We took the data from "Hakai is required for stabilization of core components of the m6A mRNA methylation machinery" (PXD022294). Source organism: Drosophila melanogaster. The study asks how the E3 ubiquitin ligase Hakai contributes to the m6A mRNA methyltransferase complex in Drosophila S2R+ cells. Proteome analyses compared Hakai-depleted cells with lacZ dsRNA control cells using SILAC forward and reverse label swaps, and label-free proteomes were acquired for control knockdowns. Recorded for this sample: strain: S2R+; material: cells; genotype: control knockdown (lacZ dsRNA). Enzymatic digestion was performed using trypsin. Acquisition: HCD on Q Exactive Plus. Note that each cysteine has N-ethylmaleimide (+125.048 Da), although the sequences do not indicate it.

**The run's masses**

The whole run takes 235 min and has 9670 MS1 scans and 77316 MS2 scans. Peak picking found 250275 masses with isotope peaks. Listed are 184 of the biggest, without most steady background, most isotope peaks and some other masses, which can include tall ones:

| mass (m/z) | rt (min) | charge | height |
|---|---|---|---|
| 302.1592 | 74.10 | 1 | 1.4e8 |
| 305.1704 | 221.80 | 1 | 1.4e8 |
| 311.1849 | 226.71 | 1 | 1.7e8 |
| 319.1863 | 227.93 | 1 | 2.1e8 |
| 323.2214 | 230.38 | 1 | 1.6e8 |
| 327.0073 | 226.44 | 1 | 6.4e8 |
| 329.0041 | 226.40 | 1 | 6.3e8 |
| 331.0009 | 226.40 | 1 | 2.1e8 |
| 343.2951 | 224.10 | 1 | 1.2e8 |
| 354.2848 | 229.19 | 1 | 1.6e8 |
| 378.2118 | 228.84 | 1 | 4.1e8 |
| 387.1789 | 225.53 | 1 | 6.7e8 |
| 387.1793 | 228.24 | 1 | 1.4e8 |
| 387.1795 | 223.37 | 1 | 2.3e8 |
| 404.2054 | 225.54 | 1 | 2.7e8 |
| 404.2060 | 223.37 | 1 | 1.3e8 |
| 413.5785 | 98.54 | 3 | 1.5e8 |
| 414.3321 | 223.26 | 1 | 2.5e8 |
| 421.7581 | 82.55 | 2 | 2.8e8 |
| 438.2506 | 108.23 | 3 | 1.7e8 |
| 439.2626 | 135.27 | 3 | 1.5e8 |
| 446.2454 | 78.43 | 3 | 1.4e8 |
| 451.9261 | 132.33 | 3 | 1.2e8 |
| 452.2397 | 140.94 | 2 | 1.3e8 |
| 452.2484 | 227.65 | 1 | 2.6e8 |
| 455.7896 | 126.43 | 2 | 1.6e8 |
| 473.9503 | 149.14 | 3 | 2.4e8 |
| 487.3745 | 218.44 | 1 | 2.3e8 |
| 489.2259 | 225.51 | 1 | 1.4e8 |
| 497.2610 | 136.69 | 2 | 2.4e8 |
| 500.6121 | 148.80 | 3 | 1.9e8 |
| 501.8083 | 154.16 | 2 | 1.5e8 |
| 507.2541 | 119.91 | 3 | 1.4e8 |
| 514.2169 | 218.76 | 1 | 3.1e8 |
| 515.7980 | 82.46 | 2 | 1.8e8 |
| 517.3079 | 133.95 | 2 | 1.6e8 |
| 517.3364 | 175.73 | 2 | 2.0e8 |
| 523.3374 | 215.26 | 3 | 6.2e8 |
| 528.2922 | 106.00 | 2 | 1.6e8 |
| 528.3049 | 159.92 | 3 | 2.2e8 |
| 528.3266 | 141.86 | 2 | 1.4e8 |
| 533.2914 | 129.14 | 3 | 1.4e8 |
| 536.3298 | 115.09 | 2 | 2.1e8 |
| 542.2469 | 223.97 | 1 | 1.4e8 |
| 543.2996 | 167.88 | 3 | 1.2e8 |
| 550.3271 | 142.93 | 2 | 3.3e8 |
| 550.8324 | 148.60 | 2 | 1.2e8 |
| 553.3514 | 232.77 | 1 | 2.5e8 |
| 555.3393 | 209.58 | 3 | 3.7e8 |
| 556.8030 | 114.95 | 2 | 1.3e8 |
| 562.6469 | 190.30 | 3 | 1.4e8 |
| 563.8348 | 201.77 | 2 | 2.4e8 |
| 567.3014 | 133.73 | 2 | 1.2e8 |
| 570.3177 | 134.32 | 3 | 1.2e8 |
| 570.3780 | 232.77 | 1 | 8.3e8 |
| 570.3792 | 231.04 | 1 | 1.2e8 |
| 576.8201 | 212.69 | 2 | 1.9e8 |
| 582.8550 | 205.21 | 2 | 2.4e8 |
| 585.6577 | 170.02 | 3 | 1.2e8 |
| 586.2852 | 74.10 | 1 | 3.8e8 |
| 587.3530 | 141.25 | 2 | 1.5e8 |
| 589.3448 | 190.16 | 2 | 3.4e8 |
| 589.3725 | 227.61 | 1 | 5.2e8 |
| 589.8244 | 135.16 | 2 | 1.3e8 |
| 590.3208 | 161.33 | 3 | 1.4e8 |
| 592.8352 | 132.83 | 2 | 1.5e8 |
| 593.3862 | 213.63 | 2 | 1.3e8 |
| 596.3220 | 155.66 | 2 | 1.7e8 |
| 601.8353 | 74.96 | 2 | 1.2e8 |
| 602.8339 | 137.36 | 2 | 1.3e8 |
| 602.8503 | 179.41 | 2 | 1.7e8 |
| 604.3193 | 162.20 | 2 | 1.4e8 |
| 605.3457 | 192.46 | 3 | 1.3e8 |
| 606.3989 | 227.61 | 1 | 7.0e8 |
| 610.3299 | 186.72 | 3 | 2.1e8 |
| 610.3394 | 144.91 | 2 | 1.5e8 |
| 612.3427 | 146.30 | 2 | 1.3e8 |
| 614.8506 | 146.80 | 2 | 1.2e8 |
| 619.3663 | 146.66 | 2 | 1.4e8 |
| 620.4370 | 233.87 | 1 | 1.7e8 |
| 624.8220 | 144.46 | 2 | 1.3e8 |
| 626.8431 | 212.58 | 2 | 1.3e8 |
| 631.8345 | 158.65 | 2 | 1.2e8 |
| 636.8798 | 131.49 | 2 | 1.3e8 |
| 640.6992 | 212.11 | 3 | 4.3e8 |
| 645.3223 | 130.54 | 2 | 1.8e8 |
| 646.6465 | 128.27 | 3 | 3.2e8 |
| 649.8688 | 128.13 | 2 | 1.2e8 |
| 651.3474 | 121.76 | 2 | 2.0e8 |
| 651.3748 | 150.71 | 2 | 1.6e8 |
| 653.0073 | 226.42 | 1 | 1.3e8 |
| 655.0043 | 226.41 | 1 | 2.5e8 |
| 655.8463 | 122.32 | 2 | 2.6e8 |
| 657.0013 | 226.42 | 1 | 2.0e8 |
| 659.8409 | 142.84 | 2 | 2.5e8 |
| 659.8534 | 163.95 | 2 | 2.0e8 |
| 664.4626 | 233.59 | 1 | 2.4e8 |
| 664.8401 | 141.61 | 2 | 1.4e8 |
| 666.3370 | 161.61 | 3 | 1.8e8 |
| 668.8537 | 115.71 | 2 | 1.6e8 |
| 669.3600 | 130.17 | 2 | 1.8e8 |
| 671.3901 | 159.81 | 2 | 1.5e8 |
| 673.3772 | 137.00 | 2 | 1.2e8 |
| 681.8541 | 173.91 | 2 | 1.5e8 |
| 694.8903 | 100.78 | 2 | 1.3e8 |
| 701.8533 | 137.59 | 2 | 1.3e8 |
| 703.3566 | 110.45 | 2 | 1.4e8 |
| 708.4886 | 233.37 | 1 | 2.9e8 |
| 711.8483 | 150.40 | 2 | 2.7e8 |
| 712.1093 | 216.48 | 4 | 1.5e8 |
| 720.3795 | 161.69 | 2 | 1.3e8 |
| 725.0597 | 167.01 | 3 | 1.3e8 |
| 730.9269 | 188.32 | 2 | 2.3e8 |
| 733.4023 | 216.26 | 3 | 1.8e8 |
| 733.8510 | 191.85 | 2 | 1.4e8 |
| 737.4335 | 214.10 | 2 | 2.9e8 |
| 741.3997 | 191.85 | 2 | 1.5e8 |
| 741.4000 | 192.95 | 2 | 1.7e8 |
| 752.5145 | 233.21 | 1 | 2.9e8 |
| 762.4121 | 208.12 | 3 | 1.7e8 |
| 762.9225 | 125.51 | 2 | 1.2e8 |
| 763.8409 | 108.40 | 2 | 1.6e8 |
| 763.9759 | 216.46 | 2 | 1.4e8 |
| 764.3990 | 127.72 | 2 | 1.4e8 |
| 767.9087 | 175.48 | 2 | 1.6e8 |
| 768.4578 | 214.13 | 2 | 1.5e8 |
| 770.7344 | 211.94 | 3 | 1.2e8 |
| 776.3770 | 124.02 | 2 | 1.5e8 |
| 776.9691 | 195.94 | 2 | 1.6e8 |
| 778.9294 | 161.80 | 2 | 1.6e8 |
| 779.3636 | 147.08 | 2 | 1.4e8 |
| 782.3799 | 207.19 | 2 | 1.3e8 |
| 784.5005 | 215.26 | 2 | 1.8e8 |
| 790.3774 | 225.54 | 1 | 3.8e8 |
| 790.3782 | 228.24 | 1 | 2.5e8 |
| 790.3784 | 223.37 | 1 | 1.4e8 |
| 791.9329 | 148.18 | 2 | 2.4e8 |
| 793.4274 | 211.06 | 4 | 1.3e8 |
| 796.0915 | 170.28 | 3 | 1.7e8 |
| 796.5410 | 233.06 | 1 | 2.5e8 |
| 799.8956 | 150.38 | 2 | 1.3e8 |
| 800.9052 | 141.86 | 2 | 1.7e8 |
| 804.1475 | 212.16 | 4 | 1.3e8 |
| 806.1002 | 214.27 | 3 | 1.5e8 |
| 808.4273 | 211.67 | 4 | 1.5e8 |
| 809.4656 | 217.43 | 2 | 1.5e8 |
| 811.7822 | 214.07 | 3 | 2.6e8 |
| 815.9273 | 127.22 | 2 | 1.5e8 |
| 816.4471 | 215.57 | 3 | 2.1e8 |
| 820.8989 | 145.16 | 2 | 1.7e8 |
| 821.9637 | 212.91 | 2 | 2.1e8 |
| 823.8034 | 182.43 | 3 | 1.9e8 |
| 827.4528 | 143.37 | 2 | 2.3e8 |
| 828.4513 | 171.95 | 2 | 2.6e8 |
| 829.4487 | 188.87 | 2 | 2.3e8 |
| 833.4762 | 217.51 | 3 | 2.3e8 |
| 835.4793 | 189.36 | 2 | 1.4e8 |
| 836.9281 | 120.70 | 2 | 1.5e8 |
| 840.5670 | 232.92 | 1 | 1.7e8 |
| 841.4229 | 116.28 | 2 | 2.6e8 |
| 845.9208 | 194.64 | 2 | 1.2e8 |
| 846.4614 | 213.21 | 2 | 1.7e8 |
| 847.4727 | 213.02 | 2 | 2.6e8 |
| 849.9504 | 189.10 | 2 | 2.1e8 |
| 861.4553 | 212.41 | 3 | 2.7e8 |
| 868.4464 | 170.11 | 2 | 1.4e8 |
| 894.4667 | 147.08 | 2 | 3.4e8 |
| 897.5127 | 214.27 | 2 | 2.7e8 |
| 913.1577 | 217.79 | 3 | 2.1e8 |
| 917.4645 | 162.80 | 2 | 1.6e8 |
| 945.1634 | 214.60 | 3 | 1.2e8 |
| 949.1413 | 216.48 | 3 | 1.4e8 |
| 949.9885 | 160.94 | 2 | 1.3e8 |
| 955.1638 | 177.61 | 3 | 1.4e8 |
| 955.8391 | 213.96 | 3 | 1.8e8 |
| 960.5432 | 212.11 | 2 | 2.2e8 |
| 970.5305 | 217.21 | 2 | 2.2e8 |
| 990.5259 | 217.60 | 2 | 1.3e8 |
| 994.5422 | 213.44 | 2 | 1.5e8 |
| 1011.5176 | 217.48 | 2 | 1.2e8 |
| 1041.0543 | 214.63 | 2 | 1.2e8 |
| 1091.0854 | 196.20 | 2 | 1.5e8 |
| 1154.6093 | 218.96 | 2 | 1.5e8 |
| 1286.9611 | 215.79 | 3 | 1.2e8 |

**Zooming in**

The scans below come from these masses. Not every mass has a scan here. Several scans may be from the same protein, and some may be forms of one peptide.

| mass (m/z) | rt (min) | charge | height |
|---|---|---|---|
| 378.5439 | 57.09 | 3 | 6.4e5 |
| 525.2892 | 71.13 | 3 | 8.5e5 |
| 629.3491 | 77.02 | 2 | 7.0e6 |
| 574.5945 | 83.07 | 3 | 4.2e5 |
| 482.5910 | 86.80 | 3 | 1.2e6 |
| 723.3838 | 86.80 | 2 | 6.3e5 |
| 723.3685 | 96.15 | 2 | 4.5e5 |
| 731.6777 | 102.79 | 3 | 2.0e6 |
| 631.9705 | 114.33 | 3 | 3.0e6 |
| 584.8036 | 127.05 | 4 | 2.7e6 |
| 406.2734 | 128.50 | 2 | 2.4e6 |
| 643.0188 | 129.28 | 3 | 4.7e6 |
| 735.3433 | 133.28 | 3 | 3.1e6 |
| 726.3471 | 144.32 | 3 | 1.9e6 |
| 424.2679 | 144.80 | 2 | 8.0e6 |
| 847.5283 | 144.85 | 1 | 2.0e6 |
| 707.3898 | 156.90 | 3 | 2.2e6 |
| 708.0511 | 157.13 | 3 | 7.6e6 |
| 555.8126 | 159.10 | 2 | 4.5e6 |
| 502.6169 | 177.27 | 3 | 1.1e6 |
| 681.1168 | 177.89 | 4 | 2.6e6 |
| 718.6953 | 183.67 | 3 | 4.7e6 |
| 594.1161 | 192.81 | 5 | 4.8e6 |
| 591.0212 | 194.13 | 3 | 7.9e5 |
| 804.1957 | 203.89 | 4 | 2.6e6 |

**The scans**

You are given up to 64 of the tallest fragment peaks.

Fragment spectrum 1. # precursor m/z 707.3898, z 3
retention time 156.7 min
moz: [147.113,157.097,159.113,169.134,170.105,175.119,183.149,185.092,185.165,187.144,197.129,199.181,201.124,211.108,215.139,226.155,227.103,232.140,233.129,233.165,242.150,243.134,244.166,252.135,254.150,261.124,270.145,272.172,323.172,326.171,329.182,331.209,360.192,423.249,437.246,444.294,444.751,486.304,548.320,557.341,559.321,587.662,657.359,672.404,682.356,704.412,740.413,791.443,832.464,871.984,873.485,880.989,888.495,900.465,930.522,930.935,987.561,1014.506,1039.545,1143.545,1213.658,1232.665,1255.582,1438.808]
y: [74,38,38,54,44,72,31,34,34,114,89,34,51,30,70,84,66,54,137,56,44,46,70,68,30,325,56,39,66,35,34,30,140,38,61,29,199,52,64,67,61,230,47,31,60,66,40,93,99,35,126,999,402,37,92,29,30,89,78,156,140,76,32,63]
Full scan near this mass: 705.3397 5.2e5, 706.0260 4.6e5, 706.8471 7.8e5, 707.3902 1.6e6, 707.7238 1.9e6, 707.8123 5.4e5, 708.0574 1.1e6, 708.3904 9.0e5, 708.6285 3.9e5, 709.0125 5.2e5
Matched peaks: 880.989 -> y16++; 888.495 -> y8; 261.124 -> b2; 587.662 -> y16+++; 444.751 -> y8++; 360.192 -> b3; 1213.658 -> y11; 233.129 -> a2; 187.144 -> TI-CO internal; 832.464 -> y15++; 791.443 -> y7; 930.522 -> y17++; 197.129 -> PV internal; 226.155 -> PK internal; 1232.665 -> b11; 175.119 -> y1; 215.139 -> TI internal; 557.341 -> y5; 323.172 -> PPQ internal; 704.412 -> y6; 227.103 -> PE internal; 548.320 -> PPQPK internal; 1438.808 -> y13; 682.356 -> b6; 169.134 -> PV-CO internal; 486.304 -> y4; 272.172 -> y2; 157.097 -> PS-CO internal; 871.984 -> y16-H2O++; 326.171 -> PEV internal; 185.092 -> PS internal; 987.561 -> y9
ID: YPVPPQPKPEVPSFATIPR
Reliability: 0.99

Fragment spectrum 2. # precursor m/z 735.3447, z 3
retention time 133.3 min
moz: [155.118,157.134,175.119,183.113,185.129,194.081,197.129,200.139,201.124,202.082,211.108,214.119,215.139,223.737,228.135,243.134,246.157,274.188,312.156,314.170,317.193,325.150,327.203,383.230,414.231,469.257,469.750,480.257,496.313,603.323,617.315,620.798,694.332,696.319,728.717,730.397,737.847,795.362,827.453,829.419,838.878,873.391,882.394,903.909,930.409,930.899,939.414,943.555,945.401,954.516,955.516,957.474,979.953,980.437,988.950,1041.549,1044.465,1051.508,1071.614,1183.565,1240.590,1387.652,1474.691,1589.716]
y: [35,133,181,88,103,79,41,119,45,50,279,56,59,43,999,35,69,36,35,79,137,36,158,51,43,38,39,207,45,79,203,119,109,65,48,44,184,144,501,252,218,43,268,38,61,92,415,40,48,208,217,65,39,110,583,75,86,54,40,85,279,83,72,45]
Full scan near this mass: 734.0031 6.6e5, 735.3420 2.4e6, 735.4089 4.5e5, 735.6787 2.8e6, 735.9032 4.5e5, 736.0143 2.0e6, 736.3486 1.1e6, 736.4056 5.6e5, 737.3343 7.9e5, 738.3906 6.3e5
Matched peaks: 228.135 -> b2; 988.950 -> y17++; 827.453 -> y7; 939.414 -> y16++; 211.108 -> b2-NH3; 1240.590 -> y10; 882.394 -> y15++; 838.878 -> y14++; 955.516 -> y8; 480.257 -> y4; 617.315 -> y5; 737.847 -> y12++; 175.119 -> y1; 327.203 -> b3; 795.362 -> y13++; 317.193 -> y3; 200.139 -> a2; 620.798 -> y10++; 980.437 -> y17-NH3++; 694.332 -> y11++; 930.899 -> y16-NH3++; 1044.465 -> y18-NH3++; 1183.565 -> y9; 1387.652 -> y11; 1474.691 -> y12; 246.157 -> y2; 930.409 -> y16-H2O++; 214.119 -> VN internal; 202.082 -> NS internal; 1589.716 -> y13; 730.397 -> y6; 873.391 -> y15-H2O++; 414.231 -> y7++; 469.750 -> y8-NH3++
ID: VQVNSSDSFGCQPLHYAAR
Reliability: 0.99

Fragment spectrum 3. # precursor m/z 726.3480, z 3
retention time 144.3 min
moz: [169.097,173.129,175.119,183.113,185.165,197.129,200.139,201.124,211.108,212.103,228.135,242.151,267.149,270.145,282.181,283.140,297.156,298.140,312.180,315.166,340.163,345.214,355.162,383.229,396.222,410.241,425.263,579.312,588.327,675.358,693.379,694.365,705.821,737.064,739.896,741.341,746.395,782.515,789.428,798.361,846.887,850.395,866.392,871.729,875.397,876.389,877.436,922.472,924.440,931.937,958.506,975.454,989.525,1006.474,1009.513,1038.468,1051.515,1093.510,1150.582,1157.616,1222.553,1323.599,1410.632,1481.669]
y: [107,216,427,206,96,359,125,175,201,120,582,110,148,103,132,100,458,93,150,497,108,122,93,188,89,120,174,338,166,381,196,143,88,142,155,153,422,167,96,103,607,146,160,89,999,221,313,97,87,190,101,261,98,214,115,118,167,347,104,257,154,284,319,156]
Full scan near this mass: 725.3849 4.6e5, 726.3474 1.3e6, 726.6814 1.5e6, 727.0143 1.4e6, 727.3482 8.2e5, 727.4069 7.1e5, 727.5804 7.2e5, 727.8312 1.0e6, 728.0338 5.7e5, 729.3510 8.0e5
Matched peaks: 875.397 -> y16++; 846.887 -> y15++; 228.135 -> b2; 315.166 -> b3; 297.156 -> b3-H2O; 175.119 -> y1; 746.395 -> y6; 675.358 -> y5; 1093.510 -> y9; 1410.632 -> y12; 877.436 -> y7; 1323.599 -> y11; 975.454 -> y18++; 173.129 -> SL-CO internal; 1006.474 -> y8; 183.113 -> SL-H2O internal; 211.108 -> b2-NH3; 931.937 -> y17++; 201.124 -> SL internal; 425.263 -> y3; 588.327 -> y4; 866.392 -> y16-H2O++; 1481.669 -> y13; 1222.553 -> y10; 741.341 -> y13++; 312.180 -> y2; 200.139 -> a2; 410.241 -> b4-H2O; 212.103 -> PN internal; 340.163 -> GPNA internal; 798.361 -> y14++; 283.140 -> PNA internal; 298.140 -> b3-NH3; 705.821 -> y12++
ID: LNSLGPNASTESEMASYLHR
Reliability: 0.99

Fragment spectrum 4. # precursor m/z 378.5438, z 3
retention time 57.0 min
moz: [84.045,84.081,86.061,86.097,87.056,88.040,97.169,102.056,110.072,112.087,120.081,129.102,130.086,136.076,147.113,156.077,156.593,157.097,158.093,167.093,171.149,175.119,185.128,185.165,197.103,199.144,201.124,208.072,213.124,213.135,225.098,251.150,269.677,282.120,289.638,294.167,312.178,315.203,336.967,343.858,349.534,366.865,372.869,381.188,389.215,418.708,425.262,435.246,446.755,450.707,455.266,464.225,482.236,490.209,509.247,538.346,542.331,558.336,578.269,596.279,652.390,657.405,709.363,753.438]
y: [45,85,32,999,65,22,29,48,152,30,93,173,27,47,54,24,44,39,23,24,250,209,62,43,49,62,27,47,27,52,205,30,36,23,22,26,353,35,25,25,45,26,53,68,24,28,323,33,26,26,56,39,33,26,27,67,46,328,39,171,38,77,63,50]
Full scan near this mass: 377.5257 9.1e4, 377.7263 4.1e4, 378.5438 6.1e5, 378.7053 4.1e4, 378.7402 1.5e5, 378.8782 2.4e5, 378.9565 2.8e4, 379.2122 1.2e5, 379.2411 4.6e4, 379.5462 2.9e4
Matched peaks: 86.097 -> imm. L/I; 312.178 -> y2; 425.262 -> y3; 175.119 -> y1; 225.098 -> b2; 129.102 -> GV-CO internal; 596.279 -> b6; 110.072 -> imm. H; 381.188 -> b4; 538.346 -> y4; 87.056 -> imm. N; 709.363 -> b7; 455.266 -> y8++; 372.869 -> parent-NH3+++; 213.135 -> y3++; 753.438 -> y6; 197.103 -> a2; 349.534 -> y9+++; 156.593 -> y2++; 578.269 -> b6-H2O; 157.097 -> GV internal; 464.225 -> b5-H2O; 652.390 -> y5; 269.677 -> y4++; 482.236 -> b5; 251.150 -> LH internal; 112.087 -> imm. R-NH3; 201.124 -> VT internal; 446.755 -> y8-NH3++; 294.167 -> y2-H2O; 282.120 -> b3; 158.093 -> y1-NH3; 289.638 -> b6-H2O++
ID: SHGVTNLLHR
Reliability: 0.99

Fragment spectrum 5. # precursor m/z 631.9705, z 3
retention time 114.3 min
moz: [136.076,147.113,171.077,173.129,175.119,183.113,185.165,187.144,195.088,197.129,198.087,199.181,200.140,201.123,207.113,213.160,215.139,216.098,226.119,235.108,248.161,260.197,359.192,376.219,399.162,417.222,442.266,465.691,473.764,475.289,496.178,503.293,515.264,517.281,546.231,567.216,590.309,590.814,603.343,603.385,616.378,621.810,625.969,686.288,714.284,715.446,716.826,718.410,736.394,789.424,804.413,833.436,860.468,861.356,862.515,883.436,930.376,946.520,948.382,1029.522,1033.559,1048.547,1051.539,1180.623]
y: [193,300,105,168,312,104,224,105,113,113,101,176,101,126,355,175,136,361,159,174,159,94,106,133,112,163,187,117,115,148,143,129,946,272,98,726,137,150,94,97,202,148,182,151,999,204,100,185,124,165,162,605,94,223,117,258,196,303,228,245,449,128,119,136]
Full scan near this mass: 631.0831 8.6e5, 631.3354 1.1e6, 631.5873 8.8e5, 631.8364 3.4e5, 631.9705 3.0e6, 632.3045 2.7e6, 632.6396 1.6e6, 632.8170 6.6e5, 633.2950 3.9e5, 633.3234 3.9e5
Matched peaks: 714.284 -> b7; 567.216 -> b6; 833.436 -> y7; 1033.559 -> y9; 207.113 -> FS-CO internal; 946.520 -> y8; 147.113 -> y1; 517.281 -> y9++; 948.382 -> b9; 861.356 -> b8; 930.376 -> b9-H2O; 718.410 -> y6; 625.969 -> parent-H2O+++; 235.108 -> FS internal; 173.129 -> SI-CO internal; 417.222 -> y7++; 248.161 -> y2; 686.288 -> a7; 590.814 -> y10++; 475.289 -> y4; 496.178 -> b5; 1180.623 -> y10; 376.219 -> y3; 201.123 -> SI internal; 465.691 -> b9-H2O++; 473.764 -> y8++; 195.088 -> b2; 359.192 -> y3-NH3; 183.113 -> SI-H2O internal; 603.385 -> y5
ID: HGGEDAFFSIDDKVQTK
Reliability: 0.99

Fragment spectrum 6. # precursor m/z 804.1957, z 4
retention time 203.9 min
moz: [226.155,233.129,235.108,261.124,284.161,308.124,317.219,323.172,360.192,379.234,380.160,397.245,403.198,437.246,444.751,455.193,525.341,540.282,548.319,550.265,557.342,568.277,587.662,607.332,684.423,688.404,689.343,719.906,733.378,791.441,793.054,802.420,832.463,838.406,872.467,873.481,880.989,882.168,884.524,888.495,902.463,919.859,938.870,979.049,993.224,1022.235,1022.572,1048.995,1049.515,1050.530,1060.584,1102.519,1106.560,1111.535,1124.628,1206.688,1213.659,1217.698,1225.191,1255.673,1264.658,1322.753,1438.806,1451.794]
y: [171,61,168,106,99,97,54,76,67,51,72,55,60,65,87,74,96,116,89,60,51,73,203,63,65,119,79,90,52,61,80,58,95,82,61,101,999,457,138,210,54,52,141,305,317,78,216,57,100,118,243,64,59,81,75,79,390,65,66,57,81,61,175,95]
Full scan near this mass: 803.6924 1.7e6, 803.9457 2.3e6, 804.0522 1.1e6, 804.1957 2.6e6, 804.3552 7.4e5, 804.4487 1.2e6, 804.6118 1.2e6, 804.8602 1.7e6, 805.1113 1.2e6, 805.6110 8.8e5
Matched peaks: 880.989 -> y16++; 882.168 -> y24+++; 1213.659 -> y11; 993.224 -> y27+++; 979.049 -> y18++; 1060.584 -> y19++; 1022.572 -> y28+++ iso1; 888.495 -> y8; 587.662 -> y16+++; 1438.806 -> y13; 226.155 -> PK internal; 235.108 -> b2; 938.870 -> y26+++; 688.404 -> PVSLKY internal; 540.282 -> a5; 261.124 -> YP internal; 284.161 -> PVS internal; 308.124 -> SYG internal; 525.341 -> PVSLK internal; 832.463 -> y15++; 1451.794 -> b13; 719.906 -> y13++; 548.319 -> PPQPK internal; 444.751 -> y8++; 1022.235 -> y28+++; 323.172 -> PPQ internal; 1124.628 -> y20++; 455.193 -> b4; 568.277 -> b5; 380.160 -> b3-H2O; 360.192 -> YPV internal; 607.332 -> y11++; 1322.753 -> y24++; 872.467 -> y16-NH3++; 233.129 -> YP-CO internal; 791.441 -> y7; 550.265 -> b5-H2O; 403.198 -> PSFA internal; 1255.673 -> b11; 397.245 -> LPVS internal; 919.859 -> y25+++; 557.342 -> y5
ID: FSYGLPVSLKYPVPPQPKPEVPSFATIPR isolated at M+2
Reliability: 0.99

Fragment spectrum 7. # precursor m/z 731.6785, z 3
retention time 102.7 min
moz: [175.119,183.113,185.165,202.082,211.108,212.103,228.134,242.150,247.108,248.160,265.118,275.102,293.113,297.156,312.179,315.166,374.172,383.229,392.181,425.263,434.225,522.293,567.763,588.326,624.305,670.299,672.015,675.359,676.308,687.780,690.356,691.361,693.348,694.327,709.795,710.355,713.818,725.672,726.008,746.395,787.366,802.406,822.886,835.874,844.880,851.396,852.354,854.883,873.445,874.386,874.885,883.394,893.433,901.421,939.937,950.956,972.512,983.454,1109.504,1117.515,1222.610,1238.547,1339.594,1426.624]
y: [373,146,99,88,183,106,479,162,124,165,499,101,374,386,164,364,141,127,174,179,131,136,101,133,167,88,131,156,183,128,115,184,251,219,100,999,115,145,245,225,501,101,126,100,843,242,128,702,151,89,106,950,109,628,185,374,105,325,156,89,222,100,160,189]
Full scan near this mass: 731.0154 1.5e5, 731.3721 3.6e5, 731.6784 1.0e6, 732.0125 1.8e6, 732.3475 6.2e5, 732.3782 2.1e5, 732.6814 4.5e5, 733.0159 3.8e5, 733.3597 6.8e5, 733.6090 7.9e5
Compared with scan 3, the neutral mass is about 15.99 Da heavier. Shared peaks include scan 3's b2, b3, y1, y2, y3, y4, y5 and y6. Moved by the same mass: that scan's y7 to 893.433, y9 to 1109.504, y10 to 1238.547, y11 to 1339.594, y12 to 1426.624.
Matched peaks: 883.394 -> y16++; 854.883 -> y15++; 228.134 -> b2; 297.156 -> b3-H2O; 175.119 -> y1; 315.166 -> b3; 983.454 -> y18++; 726.008 -> parent-NH3+++; 851.396 -> y16-CH4SO++; 746.395 -> y6; 1426.624 -> y12; 939.937 -> y17++; 211.108 -> b2-NH3; 425.263 -> y3; 312.179 -> y2; 1339.594 -> y11; 1109.504 -> y9; 675.359 -> y5; 725.672 -> parent-H2O+++; 588.326 -> y4; 822.886 -> y15-CH4SO++; 713.818 -> y12++; 893.433 -> y7; 874.885 -> y16-NH3++; 212.103 -> PN internal; 1238.547 -> y10; 874.386 -> y16-H2O++; 670.299 -> y11++; 202.082 -> NS internal
ID: LNSLGPNASTESEM[Oxidation]ASYLHR
Reliability: 0.99

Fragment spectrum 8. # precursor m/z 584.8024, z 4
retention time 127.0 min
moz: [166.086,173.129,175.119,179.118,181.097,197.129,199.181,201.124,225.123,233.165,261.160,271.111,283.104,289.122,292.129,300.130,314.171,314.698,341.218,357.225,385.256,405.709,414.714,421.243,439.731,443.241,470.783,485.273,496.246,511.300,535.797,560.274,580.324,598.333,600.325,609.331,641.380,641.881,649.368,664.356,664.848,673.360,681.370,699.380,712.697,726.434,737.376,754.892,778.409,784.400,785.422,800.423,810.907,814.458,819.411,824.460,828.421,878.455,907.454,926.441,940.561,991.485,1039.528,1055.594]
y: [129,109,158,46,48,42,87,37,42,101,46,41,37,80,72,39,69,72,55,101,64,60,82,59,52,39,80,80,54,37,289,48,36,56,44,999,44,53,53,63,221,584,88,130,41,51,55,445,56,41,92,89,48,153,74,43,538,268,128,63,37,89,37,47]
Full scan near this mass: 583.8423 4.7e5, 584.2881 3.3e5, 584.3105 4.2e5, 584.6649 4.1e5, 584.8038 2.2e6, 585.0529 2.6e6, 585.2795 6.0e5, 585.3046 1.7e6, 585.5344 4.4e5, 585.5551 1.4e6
Matched peaks: 609.331 -> y10++; 673.360 -> y11++; 828.421 -> b8; 754.892 -> y12++; 535.797 -> y9++; 664.848 -> y11-NH3++; 175.119 -> y1; 699.380 -> b7; 173.129 -> a2; 357.225 -> b3; 991.485 -> b9; 800.423 -> a8; 681.370 -> b7-H2O; 414.714 -> b8++; 485.273 -> y8++; 819.411 -> y13++; 292.129 -> YQ internal; 385.256 -> y3; 664.356 -> y11-H2O++; 405.709 -> b8-H2O++; 421.243 -> y7++; 598.333 -> b6; 496.246 -> b9++; 560.274 -> b10++; 810.907 -> y13-NH3++; 179.118 -> b3++; 600.325 -> y10-H2O++; 824.460 -> y7-NH3; 712.697 -> y18+++; 201.124 -> b2; 511.300 -> b5; 580.324 -> b6-H2O
ID: SLRPGSTEYQFTQGGRWPIR
Reliability: 0.99

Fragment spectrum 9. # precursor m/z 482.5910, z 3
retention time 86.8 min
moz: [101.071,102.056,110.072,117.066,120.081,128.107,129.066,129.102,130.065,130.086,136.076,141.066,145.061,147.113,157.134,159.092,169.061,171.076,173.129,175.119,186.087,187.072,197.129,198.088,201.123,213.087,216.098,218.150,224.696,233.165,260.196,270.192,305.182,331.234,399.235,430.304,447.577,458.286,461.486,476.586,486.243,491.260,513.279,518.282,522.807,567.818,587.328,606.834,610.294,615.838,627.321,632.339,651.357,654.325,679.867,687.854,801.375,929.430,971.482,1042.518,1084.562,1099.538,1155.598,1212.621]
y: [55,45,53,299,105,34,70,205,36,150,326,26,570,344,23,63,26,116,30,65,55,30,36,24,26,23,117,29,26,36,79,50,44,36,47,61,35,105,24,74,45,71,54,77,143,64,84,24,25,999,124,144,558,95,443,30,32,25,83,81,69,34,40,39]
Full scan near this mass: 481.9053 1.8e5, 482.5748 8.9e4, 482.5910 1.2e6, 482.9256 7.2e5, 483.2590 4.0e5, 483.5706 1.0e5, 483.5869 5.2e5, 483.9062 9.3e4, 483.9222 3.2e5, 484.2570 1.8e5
Matched peaks: 615.838 -> y11++; 145.061 -> b2; 651.357 -> y12++; 679.867 -> y13++; 147.113 -> y1; 117.066 -> a2; 129.102 -> y1-H2O; 130.086 -> y1-NH3; 522.807 -> y9++; 216.098 -> b3; 458.286 -> y8++; 587.328 -> y10++; 260.196 -> y2; 476.586 -> parent-H2O+++; 129.066 -> GA internal; 430.304 -> y4; 186.087 -> GAG internal; 101.071 -> GA-CO internal; 270.192 -> RL internal; 399.235 -> RLE internal; 102.056 -> imm. E; 331.234 -> y3; 187.072 -> GE internal; 169.061 -> GE-H2O internal; 198.088 -> b3-H2O; 606.834 -> y11-H2O++
ID: SGAGEESRLEVAIK
Reliability: 0.99

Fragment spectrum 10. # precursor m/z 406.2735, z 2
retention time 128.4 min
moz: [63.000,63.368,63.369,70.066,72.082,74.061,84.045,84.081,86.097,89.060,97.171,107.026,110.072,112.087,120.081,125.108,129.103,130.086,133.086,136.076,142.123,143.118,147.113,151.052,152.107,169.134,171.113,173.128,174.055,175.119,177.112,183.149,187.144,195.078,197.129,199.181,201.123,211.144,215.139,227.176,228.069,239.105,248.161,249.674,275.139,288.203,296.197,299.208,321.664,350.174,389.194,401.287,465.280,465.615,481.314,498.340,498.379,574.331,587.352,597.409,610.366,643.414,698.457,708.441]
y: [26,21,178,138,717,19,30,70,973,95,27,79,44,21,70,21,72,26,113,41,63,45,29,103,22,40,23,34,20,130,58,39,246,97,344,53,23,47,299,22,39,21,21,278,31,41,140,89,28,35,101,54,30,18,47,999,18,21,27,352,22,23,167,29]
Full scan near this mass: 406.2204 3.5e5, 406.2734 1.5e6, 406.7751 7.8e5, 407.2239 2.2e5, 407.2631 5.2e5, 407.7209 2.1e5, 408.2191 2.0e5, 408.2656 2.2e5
Matched peaks: 498.340 -> y4; 86.097 -> imm. L/I; 72.082 -> imm. V; 597.409 -> y5; 197.129 -> b2-H2O; 215.139 -> b2; 249.674 -> y4++; 187.144 -> a2; 698.457 -> y6; 296.197 -> b3-H2O; 70.066 -> imm. P; 175.119 -> y1; 299.208 -> y5++; 401.287 -> y3; 199.181 -> LI-CO internal; 481.314 -> y4-NH3; 211.144 -> PL internal; 288.203 -> y2; 183.149 -> PL-CO internal; 173.128 -> TV-CO internal; 201.123 -> TV internal; 227.176 -> LI internal; 112.087 -> imm. R-NH3; 74.061 -> imm. T
ID: LTVPLIR
Reliability: 0.98

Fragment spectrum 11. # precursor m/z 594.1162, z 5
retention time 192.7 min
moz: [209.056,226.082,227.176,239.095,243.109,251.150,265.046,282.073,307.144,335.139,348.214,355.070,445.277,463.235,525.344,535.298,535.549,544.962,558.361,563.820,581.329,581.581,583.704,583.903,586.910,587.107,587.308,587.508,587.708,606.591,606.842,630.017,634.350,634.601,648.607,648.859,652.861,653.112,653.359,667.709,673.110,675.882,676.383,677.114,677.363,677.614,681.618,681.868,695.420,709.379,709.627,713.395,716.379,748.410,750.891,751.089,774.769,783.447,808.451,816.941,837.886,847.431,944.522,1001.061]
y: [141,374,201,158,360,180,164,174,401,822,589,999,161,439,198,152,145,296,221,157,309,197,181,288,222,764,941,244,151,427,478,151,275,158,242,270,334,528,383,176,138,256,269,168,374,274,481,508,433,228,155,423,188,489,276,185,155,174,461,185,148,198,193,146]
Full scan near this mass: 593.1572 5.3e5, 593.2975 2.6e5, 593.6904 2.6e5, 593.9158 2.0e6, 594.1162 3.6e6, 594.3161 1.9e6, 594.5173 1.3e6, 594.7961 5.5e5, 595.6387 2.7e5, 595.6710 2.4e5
Matched peaks: 348.214 -> y6++; 748.410 -> y13++; 808.451 -> y22+++; 695.420 -> y6; 713.395 -> y19+++; 226.082 -> b2-NH3; 243.109 -> b2; 544.962 -> y14+++; 558.361 -> y5; 525.344 -> y9++; 944.522 -> y17++; 751.089 -> y20+++; 816.941 -> y14++; 667.709 -> y18+++; 445.277 -> y4; 774.769 -> y21+++; 630.017 -> y17+++; 1001.061 -> y18++
ID: NQDGQTALHLAALHSDEDILKHLLNAK isolated at M+1
Reliability: 0.99

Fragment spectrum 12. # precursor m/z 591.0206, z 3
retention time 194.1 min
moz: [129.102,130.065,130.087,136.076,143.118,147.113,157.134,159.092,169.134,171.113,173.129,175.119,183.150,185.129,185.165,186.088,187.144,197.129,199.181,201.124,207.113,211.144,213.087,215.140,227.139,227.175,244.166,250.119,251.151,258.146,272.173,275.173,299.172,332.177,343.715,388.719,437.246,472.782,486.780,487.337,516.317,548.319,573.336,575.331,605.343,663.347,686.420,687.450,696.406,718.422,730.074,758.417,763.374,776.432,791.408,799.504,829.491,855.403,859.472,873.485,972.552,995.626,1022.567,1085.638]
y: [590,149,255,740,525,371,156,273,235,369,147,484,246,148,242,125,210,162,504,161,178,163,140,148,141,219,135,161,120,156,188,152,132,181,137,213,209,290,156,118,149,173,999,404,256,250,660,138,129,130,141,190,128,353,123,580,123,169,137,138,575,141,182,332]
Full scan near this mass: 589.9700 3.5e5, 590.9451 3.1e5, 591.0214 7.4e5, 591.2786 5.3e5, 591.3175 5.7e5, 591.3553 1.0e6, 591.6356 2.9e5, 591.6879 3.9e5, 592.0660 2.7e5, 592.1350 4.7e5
Matched peaks: 573.336 -> y5; 686.420 -> y6; 129.102 -> y1-H2O; 799.504 -> y7; 972.552 -> b9; 143.118 -> LG-CO internal; 199.181 -> LL-CO internal; 147.113 -> y1; 171.113 -> LG internal; 776.432 -> b7; 1085.638 -> b10; 130.087 -> y1-NH3; 663.347 -> PSLHID internal; 183.150 -> a2; 169.134 -> PV-CO internal; 227.175 -> LL internal; 388.719 -> b7++; 437.246 -> b8++; 758.417 -> b7-H2O; 548.319 -> b5; 211.144 -> b2; 197.129 -> PV internal; 201.124 -> SL internal; 258.146 -> y2-NH3; 486.780 -> b9++; 275.173 -> y2; 516.317 -> y4; 173.129 -> SL-CO internal; 995.626 -> y9; 213.087 -> DP internal; 873.485 -> b8; 343.715 -> y6++; 299.172 -> GLQ internal; 829.491 -> y15++; 251.151 -> LH internal
ID: LPSLHIDPVLLGLQQK
Reliability: 0.98

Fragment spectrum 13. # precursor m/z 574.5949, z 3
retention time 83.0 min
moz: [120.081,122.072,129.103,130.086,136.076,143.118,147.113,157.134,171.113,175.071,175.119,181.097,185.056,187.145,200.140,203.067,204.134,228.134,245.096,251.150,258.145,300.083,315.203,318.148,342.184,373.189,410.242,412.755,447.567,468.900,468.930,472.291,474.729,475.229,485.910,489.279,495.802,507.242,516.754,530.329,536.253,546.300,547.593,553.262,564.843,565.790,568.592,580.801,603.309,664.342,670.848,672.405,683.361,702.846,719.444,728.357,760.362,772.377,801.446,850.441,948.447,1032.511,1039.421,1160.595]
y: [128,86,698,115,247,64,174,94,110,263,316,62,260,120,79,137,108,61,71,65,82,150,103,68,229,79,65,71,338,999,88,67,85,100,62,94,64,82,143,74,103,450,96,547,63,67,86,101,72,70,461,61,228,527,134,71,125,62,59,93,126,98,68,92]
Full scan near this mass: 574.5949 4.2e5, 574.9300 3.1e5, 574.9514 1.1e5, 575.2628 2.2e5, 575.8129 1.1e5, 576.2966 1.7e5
Matched peaks: 468.900 -> y11+++; 553.262 -> parent-CH4SO+++; 702.846 -> y11++; 670.848 -> y11-CH4SO++; 546.300 -> y5; 175.119 -> y1; 175.071 -> a2; 185.056 -> b2-H2O; 136.076 -> imm. Y; 342.184 -> y6++; 683.361 -> y6; 300.083 -> b3-H2O; 516.754 -> y8++; 203.067 -> b2; 760.362 -> y12++; 536.253 -> y13+++; 580.801 -> y9++; 1032.511 -> y8; 489.279 -> y4; 1160.595 -> y9; 568.592 -> parent-H2O+++; 507.242 -> y12+++; 373.189 -> PM[Oxidation]K internal; 728.357 -> y12-CH4SO++; 1039.421 -> b8
ID: DSDPM[Oxidation]KWYHGNLSR
Reliability: 0.99

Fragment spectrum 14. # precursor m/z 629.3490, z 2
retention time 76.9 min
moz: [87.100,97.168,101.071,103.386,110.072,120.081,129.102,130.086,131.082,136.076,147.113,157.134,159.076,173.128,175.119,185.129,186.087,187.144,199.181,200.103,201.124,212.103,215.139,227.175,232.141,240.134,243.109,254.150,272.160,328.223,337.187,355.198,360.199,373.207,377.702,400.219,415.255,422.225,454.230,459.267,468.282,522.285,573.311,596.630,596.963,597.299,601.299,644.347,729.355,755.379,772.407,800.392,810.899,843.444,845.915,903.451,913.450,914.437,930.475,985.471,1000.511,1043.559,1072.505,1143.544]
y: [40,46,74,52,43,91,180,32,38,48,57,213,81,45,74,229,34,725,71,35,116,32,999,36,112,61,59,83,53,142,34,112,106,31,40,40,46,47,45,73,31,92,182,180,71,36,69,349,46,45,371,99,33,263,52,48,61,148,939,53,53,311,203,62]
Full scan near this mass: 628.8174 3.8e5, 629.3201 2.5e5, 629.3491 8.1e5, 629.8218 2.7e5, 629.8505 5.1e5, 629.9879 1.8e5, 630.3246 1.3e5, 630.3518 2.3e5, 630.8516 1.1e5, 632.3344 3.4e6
Matched peaks: 215.139 -> b2; 930.475 -> y9; 187.144 -> a2; 772.407 -> y7; 644.347 -> y6; 1043.559 -> y10; 843.444 -> y8; 573.311 -> y5; 328.223 -> b3; 201.124 -> IS internal; 232.141 -> y2; 360.199 -> y3; 522.285 -> y10++; 254.150 -> ISA-H2O internal; 159.076 -> SA internal; 101.071 -> imm. Q; 175.119 -> y1; 459.267 -> y4; 199.181 -> LI-CO internal; 913.450 -> y9-NH3; 272.160 -> ISA internal; 422.225 -> y8++; 415.255 -> b4; 755.379 -> y7-NH3; 173.128 -> IS-CO internal; 400.219 -> ISAQ internal; 131.082 -> SA-CO internal; 227.175 -> LI internal; 200.103 -> AQ internal; 186.087 -> AN internal; 468.282 -> b5-H2O
ID: TLISAQANVQGR
Reliability: 0.99

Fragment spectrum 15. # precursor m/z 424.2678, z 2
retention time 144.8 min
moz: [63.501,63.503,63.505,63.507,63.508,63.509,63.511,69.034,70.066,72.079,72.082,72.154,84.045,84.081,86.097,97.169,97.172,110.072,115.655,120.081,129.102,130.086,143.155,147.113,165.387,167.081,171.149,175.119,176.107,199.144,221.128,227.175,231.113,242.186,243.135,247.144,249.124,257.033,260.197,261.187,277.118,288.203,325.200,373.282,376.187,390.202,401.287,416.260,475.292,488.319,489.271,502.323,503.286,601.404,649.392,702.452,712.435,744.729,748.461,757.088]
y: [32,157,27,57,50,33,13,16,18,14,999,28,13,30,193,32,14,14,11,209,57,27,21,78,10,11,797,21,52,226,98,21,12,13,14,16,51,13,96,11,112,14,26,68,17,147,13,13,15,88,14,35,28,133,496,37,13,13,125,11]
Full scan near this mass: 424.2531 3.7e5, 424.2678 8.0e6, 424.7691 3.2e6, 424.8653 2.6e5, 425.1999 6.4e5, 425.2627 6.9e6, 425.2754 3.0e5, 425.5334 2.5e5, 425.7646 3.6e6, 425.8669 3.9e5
Matched peaks: 72.082 -> imm. V; 171.149 -> a2; 649.392 -> y5; 199.144 -> b2; 120.081 -> imm. F; 86.097 -> imm. L/I; 390.202 -> FEL internal; 748.461 -> y6; 277.118 -> FE internal; 260.197 -> y2; 147.113 -> y1; 373.282 -> y3; 129.102 -> y1-H2O; 502.323 -> y4; 84.081 -> imm. K-NH3; 503.286 -> FELL internal; 130.086 -> y1-NH3; 325.200 -> y5++; 227.175 -> LL internal; 376.187 -> VFE internal; 247.144 -> VF internal; 243.135 -> EL internal; 489.271 -> VFEL internal; 242.186 -> y2-H2O; 84.045 -> imm. E-H2O
ID: VVFELLK
Reliability: 0.99
Another precursor seems to contribute: FTISLIR [z=2] - 175.119 -> y1; 249.124 -> b2; 288.203 -> y2; 401.287 -> y3; 488.319 -> y4; 601.404 -> y5; 702.452 -> y6

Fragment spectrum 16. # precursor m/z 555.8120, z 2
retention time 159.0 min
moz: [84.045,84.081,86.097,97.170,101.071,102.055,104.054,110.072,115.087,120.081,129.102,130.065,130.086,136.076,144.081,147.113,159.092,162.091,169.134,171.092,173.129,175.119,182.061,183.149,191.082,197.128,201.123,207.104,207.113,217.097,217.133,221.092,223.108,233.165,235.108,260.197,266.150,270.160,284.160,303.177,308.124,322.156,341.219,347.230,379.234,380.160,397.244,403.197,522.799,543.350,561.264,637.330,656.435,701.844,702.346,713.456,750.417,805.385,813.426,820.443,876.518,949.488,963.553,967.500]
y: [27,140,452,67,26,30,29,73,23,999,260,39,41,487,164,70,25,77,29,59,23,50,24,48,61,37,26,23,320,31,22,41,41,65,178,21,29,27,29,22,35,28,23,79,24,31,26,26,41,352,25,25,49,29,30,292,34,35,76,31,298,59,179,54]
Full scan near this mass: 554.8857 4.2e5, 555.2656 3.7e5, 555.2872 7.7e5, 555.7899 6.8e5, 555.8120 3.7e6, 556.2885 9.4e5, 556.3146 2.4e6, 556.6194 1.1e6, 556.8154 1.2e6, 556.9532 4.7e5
Matched peaks: 120.081 -> imm. F; 136.076 -> imm. Y; 86.097 -> imm. L/I; 543.350 -> y5; 207.113 -> a2; 876.518 -> y8; 713.456 -> y7; 129.102 -> y1-H2O; 963.553 -> y9; 235.108 -> b2; 84.081 -> imm. K-NH3; 347.230 -> y3; 147.113 -> y1; 656.435 -> y6; 130.086 -> y1-NH3; 221.092 -> YG internal; 197.128 -> PV internal; 308.124 -> SYG internal; 217.097 -> b2-H2O; 380.160 -> b3-H2O; 284.160 -> PVS internal; 266.150 -> PVS-H2O internal; 169.134 -> PV-CO internal; 201.123 -> SL internal; 397.244 -> LPVS internal; 173.129 -> SL-CO internal; 260.197 -> y2
ID: FSYGLPVSLK
Reliability: 0.99

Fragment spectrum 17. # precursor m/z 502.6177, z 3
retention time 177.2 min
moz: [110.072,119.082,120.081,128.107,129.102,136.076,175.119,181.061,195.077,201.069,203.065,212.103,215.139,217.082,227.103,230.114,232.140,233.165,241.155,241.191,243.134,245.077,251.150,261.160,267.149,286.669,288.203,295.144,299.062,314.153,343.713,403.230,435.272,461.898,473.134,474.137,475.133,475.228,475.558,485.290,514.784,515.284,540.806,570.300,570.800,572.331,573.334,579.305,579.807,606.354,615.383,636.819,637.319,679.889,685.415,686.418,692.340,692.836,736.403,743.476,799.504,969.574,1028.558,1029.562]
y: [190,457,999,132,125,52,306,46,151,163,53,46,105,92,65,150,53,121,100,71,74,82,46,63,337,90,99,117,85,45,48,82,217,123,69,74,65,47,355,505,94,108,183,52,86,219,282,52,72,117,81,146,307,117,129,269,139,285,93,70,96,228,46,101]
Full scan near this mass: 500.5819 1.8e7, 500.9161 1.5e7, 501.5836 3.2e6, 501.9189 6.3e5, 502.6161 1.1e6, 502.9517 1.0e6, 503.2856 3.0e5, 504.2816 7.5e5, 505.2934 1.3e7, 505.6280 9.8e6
Matched peaks: 120.081 -> imm. F; 485.290 -> y8++; 267.149 -> a2; 175.119 -> y1; 969.574 -> y8; 540.806 -> y9-H2O++; 606.354 -> y10++; 295.144 -> b2; 679.889 -> y11++; 403.230 -> y3; 615.383 -> y5; 743.476 -> y6
ID: FFIEPEKLVLDR
Reliability: 0.99

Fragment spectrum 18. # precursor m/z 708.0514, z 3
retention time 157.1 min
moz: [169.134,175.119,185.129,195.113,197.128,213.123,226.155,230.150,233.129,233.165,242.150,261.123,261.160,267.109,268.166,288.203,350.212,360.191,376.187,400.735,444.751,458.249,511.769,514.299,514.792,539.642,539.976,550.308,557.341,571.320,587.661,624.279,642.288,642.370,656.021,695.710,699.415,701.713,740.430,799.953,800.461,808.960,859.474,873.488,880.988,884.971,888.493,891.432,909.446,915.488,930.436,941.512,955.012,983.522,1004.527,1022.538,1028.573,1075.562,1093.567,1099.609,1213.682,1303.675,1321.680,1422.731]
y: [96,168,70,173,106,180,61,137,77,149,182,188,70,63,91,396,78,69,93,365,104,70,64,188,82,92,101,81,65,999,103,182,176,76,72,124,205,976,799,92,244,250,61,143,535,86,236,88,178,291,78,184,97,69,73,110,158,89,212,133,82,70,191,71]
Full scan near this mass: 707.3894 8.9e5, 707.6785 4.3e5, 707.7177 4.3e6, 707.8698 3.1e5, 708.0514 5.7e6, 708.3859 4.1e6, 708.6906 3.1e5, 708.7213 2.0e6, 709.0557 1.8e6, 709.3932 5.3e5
Matched peaks: 701.713 -> parent-NH3+++; 880.988 -> y16++; 888.493 -> y8; 261.123 -> b2; 175.119 -> y1; 444.751 -> y8++; 587.661 -> y16+++; 233.129 -> a2; 360.191 -> b3; 557.341 -> y5
ID: YPVPPQPKPEVPSFATIPR isolated at M+2
Reliability: 0.35
Alternative assignments: YPVPPQ[Deamidated]PKPEVPSFATIPR isolated at M+1 (0.05)
The extra dalton could be deamidation or an isotope peak.

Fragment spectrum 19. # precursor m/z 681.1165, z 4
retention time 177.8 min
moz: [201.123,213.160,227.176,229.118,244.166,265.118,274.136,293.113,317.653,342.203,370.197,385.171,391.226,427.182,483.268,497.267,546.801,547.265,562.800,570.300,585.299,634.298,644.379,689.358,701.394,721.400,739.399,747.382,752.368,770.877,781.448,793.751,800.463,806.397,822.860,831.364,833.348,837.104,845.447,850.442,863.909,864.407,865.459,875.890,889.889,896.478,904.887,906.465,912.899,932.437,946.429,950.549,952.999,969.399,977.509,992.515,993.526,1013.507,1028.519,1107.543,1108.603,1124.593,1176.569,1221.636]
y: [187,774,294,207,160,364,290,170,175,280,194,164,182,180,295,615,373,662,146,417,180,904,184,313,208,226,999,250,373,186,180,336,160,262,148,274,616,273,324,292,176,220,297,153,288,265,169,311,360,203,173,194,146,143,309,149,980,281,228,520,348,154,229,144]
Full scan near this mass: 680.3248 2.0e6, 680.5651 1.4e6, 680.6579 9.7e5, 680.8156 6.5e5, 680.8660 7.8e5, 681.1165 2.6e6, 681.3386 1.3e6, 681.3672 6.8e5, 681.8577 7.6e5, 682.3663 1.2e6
Matched peaks: nothing assigned
ID: no reliable match

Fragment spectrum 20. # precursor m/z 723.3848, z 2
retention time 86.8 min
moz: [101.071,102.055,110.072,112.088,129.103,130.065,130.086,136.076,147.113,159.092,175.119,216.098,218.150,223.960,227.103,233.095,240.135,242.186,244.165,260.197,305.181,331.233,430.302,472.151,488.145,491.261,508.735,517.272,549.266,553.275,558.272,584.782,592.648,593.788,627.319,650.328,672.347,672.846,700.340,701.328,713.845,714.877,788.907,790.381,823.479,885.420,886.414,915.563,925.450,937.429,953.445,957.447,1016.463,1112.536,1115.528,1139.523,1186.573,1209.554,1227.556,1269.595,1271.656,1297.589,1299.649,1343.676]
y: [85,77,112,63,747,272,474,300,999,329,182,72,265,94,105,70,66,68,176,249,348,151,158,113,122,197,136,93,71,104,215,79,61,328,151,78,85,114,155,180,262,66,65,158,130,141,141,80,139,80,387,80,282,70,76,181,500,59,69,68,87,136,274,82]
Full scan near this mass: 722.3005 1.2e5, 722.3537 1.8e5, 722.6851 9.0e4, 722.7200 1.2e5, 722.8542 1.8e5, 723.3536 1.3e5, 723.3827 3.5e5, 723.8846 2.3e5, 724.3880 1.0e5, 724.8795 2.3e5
Same neutral mass as scan 9, in a different charge state and at about the same time. Shared peaks include scan 9's b3, y1, y2, y3 and y4.
Matched peaks: 147.113 -> y1; 129.103 -> y1-H2O; 1186.573 -> b12; 130.086 -> y1-NH3; 593.788 -> b12++; 1016.463 -> b10; 1299.649 -> b13; 260.197 -> y2; 558.272 -> b11++; 430.302 -> y4; 331.233 -> y3; 508.735 -> b10++; 1271.656 -> a13; 915.563 -> y8; 584.782 -> b12-H2O++; 650.328 -> b13++; 102.055 -> imm. E; 1115.528 -> b11; 216.098 -> b3; 549.266 -> b11-H2O++; 242.186 -> y2-H2O; 714.877 -> parent-NH3++; 112.088 -> imm. R-NH3
ID: SGAGEESRLEVAIK
Reliability: 0.90
Another precursor seems to contribute: RLENNYYWSAK [z=2] - 218.150 -> y2; 305.181 -> y3; 491.261 -> y4; 627.319 -> b5; 790.381 -> b6; 953.445 -> b7; 1139.523 -> b8; 1297.589 -> b10

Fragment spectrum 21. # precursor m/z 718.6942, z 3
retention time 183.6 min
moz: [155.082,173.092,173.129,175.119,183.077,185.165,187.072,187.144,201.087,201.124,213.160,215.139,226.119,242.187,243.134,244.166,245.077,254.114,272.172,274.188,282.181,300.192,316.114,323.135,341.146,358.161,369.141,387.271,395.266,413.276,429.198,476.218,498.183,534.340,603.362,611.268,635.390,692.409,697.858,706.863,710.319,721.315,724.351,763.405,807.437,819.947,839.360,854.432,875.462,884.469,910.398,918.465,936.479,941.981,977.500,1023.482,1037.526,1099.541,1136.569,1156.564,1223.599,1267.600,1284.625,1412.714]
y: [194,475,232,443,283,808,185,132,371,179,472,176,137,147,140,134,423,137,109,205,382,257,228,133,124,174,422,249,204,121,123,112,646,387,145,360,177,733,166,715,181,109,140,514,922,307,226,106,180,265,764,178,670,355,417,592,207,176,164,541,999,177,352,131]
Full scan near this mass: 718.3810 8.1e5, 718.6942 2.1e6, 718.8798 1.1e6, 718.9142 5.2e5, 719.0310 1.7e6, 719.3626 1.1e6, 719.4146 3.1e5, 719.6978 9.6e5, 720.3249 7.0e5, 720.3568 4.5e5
Matched peaks: 807.437 -> y7; 692.409 -> y6; 706.863 -> y12++; 936.479 -> y8; 498.183 -> b5-H2O; 1156.564 -> y10; 763.405 -> y13++; 173.092 -> a2; 175.119 -> y1; 245.077 -> DE internal; 369.141 -> b4-H2O; 977.500 -> y17++; 534.340 -> y4; 201.087 -> b2; 611.268 -> b6-H2O; 941.981 -> y16++; 1284.625 -> y11; 819.947 -> y14++; 183.077 -> b2-H2O; 884.469 -> y15++; 387.271 -> y3; 316.114 -> ADE internal; 1037.526 -> b10-H2O; 274.188 -> y2; 187.072 -> AD internal; 875.462 -> y15-H2O++; 918.465 -> y8-H2O; 1267.600 -> y11-NH3; 635.390 -> y5; 1099.541 -> y9; 215.139 -> EL-CO internal; 358.161 -> DEL internal; 697.858 -> y12-H2O++; 242.187 -> LK internal; 243.134 -> EL internal; 724.351 -> b7-H2O; 254.114 -> b3-H2O; 1412.714 -> y12; 429.198 -> ADEL internal
ID: EAADELLKQGYEDGTFLVR
Reliability: 0.99
Another precursor seems to contribute: IVSIIAESFCTK [z=2] - 213.160 -> b2; 300.192 -> b3; 413.276 -> b4; 476.218 -> y3; 710.319 -> y5; 839.360 -> y6; 910.398 -> y7; 1023.482 -> y8; 1136.569 -> y9; 1223.599 -> y10

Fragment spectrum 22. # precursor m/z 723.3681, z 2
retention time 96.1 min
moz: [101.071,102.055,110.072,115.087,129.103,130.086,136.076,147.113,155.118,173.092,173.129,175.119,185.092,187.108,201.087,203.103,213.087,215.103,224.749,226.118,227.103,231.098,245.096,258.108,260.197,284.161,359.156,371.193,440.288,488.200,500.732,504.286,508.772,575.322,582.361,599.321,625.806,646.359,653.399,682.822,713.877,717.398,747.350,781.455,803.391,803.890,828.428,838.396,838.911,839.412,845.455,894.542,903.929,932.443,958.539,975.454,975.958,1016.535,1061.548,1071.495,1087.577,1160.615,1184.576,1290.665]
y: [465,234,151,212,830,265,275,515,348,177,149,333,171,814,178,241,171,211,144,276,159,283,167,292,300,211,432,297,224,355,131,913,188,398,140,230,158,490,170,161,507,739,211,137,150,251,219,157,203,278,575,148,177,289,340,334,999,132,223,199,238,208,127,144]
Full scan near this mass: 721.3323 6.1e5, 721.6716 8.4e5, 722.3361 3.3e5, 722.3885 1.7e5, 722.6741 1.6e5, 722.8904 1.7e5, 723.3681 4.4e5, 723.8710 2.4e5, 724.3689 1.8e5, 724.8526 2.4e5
Matched peaks: 504.286 -> y4; 129.103 -> y1-H2O; 717.398 -> y7; 845.455 -> y8; 147.113 -> y1; 646.359 -> y6; 101.071 -> imm. Q; 359.156 -> b3; 575.322 -> y5; 488.200 -> b4; 958.539 -> y9; 260.197 -> y2; 371.193 -> QEL internal; 231.098 -> b2; 130.086 -> y1-NH3; 203.103 -> a2; 1087.577 -> y10; 102.055 -> imm. E; 599.321 -> y11-H2O++; 440.288 -> y4-CH4SO; 828.428 -> y8-NH3; 213.087 -> b2-H2O; 653.399 -> y7-CH4SO; 894.542 -> y9-CH4SO; 582.361 -> y6-CH4SO; 781.455 -> y8-CH4SO
ID: TEQELQAAAPM[Oxidation]LK
Reliability: 0.98

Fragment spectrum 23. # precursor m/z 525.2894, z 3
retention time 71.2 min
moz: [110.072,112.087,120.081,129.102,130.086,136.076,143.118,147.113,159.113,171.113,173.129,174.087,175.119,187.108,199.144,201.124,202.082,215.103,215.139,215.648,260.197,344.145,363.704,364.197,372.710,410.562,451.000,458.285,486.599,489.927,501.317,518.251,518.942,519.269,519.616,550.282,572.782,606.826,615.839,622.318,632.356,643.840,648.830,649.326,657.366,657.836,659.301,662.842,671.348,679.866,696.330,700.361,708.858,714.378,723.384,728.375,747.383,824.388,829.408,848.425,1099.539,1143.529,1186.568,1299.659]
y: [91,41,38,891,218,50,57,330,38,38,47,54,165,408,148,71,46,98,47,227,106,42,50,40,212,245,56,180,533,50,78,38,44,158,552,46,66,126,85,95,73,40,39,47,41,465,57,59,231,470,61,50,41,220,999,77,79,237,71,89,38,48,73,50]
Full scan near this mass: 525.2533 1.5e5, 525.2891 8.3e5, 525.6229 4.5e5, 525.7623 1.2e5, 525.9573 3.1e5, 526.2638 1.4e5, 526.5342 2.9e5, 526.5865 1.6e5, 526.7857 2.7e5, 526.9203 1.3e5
Relative to scan 20, the neutral mass is about 128.09 Da heavier. Recurring here: that scan's y1 and y2. Shifted by that mass, divided by the ion's charge: scan 20's b10++ to 572.782 (b11++ here), b11++ to 622.318 (b12++ here), b12++ to 657.836 (b13++ here), b13++ to 714.378 (b14++ here).
Matched peaks: 723.384 -> y14++; 129.102 -> y1-H2O; 519.616 -> parent-NH3+++; 679.866 -> y13++; 657.836 -> b13++; 147.113 -> y1; 671.348 -> y13-NH3++; 714.378 -> b14++; 130.086 -> y1-NH3; 458.285 -> y8++; 260.197 -> y2; 622.318 -> b12++; 615.839 -> y11++; 572.782 -> b11++; 143.118 -> VA-CO internal; 659.301 -> b7; 649.326 -> b13-NH3++; 112.087 -> imm. R-NH3; 648.830 -> b13-H2O++; 171.113 -> VA internal
ID: KSGAGEESRLEVAIK
Reliability: 0.99

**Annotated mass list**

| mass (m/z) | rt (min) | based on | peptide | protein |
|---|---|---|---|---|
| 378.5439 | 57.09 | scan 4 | SHGVTNLLHR | Shark |
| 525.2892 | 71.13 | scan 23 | KSGAGEESRLEVAIK | Shark |
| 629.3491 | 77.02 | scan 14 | TLISAQANVQGR | Shark |
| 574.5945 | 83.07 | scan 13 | DSDPM[Oxidation]KWYHGNLSR | Shark |
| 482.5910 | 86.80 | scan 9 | SGAGEESRLEVAIK | Shark |
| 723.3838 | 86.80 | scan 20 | SGAGEESRLEVAIK | Shark |
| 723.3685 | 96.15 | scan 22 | TEQELQAAAPM[Oxidation]LK | Shark |
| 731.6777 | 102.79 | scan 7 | LNSLGPNASTESEM[Oxidation]ASYLHR | Shark |
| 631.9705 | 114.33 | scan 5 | HGGEDAFFSIDDKVQTK | Shark |
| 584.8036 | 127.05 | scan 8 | SLRPGSTEYQFTQGGRWPIR | Shark |
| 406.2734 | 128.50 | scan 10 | LTVPLIR | Shark |
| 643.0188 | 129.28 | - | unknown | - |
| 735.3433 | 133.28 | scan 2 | VQVNSSDSFGCQPLHYAAR | Shark |
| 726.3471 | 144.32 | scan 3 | LNSLGPNASTESEMASYLHR | Shark |
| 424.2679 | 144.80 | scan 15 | VVFELLK | Shark |
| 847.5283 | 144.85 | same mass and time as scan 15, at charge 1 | VVFELLK | Shark |
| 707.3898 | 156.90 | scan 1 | YPVPPQPKPEVPSFATIPR | Shark |
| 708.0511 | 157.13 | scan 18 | YPVPPQPKPEVPSFATIPR isolated at M+2 (only a guess) | Shark, if the peptide is right |
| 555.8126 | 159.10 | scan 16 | FSYGLPVSLK | Shark |
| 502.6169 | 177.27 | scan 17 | FFIEPEKLVLDR | Shark |
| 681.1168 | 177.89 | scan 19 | unknown | - |
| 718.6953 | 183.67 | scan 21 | EAADELLKQGYEDGTFLVR | Shark |
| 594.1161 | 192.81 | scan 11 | NQDGQTALHLAALHSDEDILKHLLNAK isolated at M+1 | Shark |
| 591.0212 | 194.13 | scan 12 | LPSLHIDPVLLGLQQK | Zcchc7 |
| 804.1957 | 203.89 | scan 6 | FSYGLPVSLKYPVPPQPKPEVPSFATIPR isolated at M+2 | Shark |

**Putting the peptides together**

- Scans 1, 2, 3, 4, 5, 6, 7, 8, 9, 10, 11, 13, 14, 15, 16, 17, 20, 21, 22 and 23: 18 peptides of Tyrosine-protein kinase Shark (Shark, Q24145). These scans cover residues 4-36, 63-79, 102-108, 117-126, 135-141, 151-196, 205-216, 391-419, 506-518, 615-634, 655-666, 684-698 and 813-832 of its 939 residues. Scan 18 may belong here too.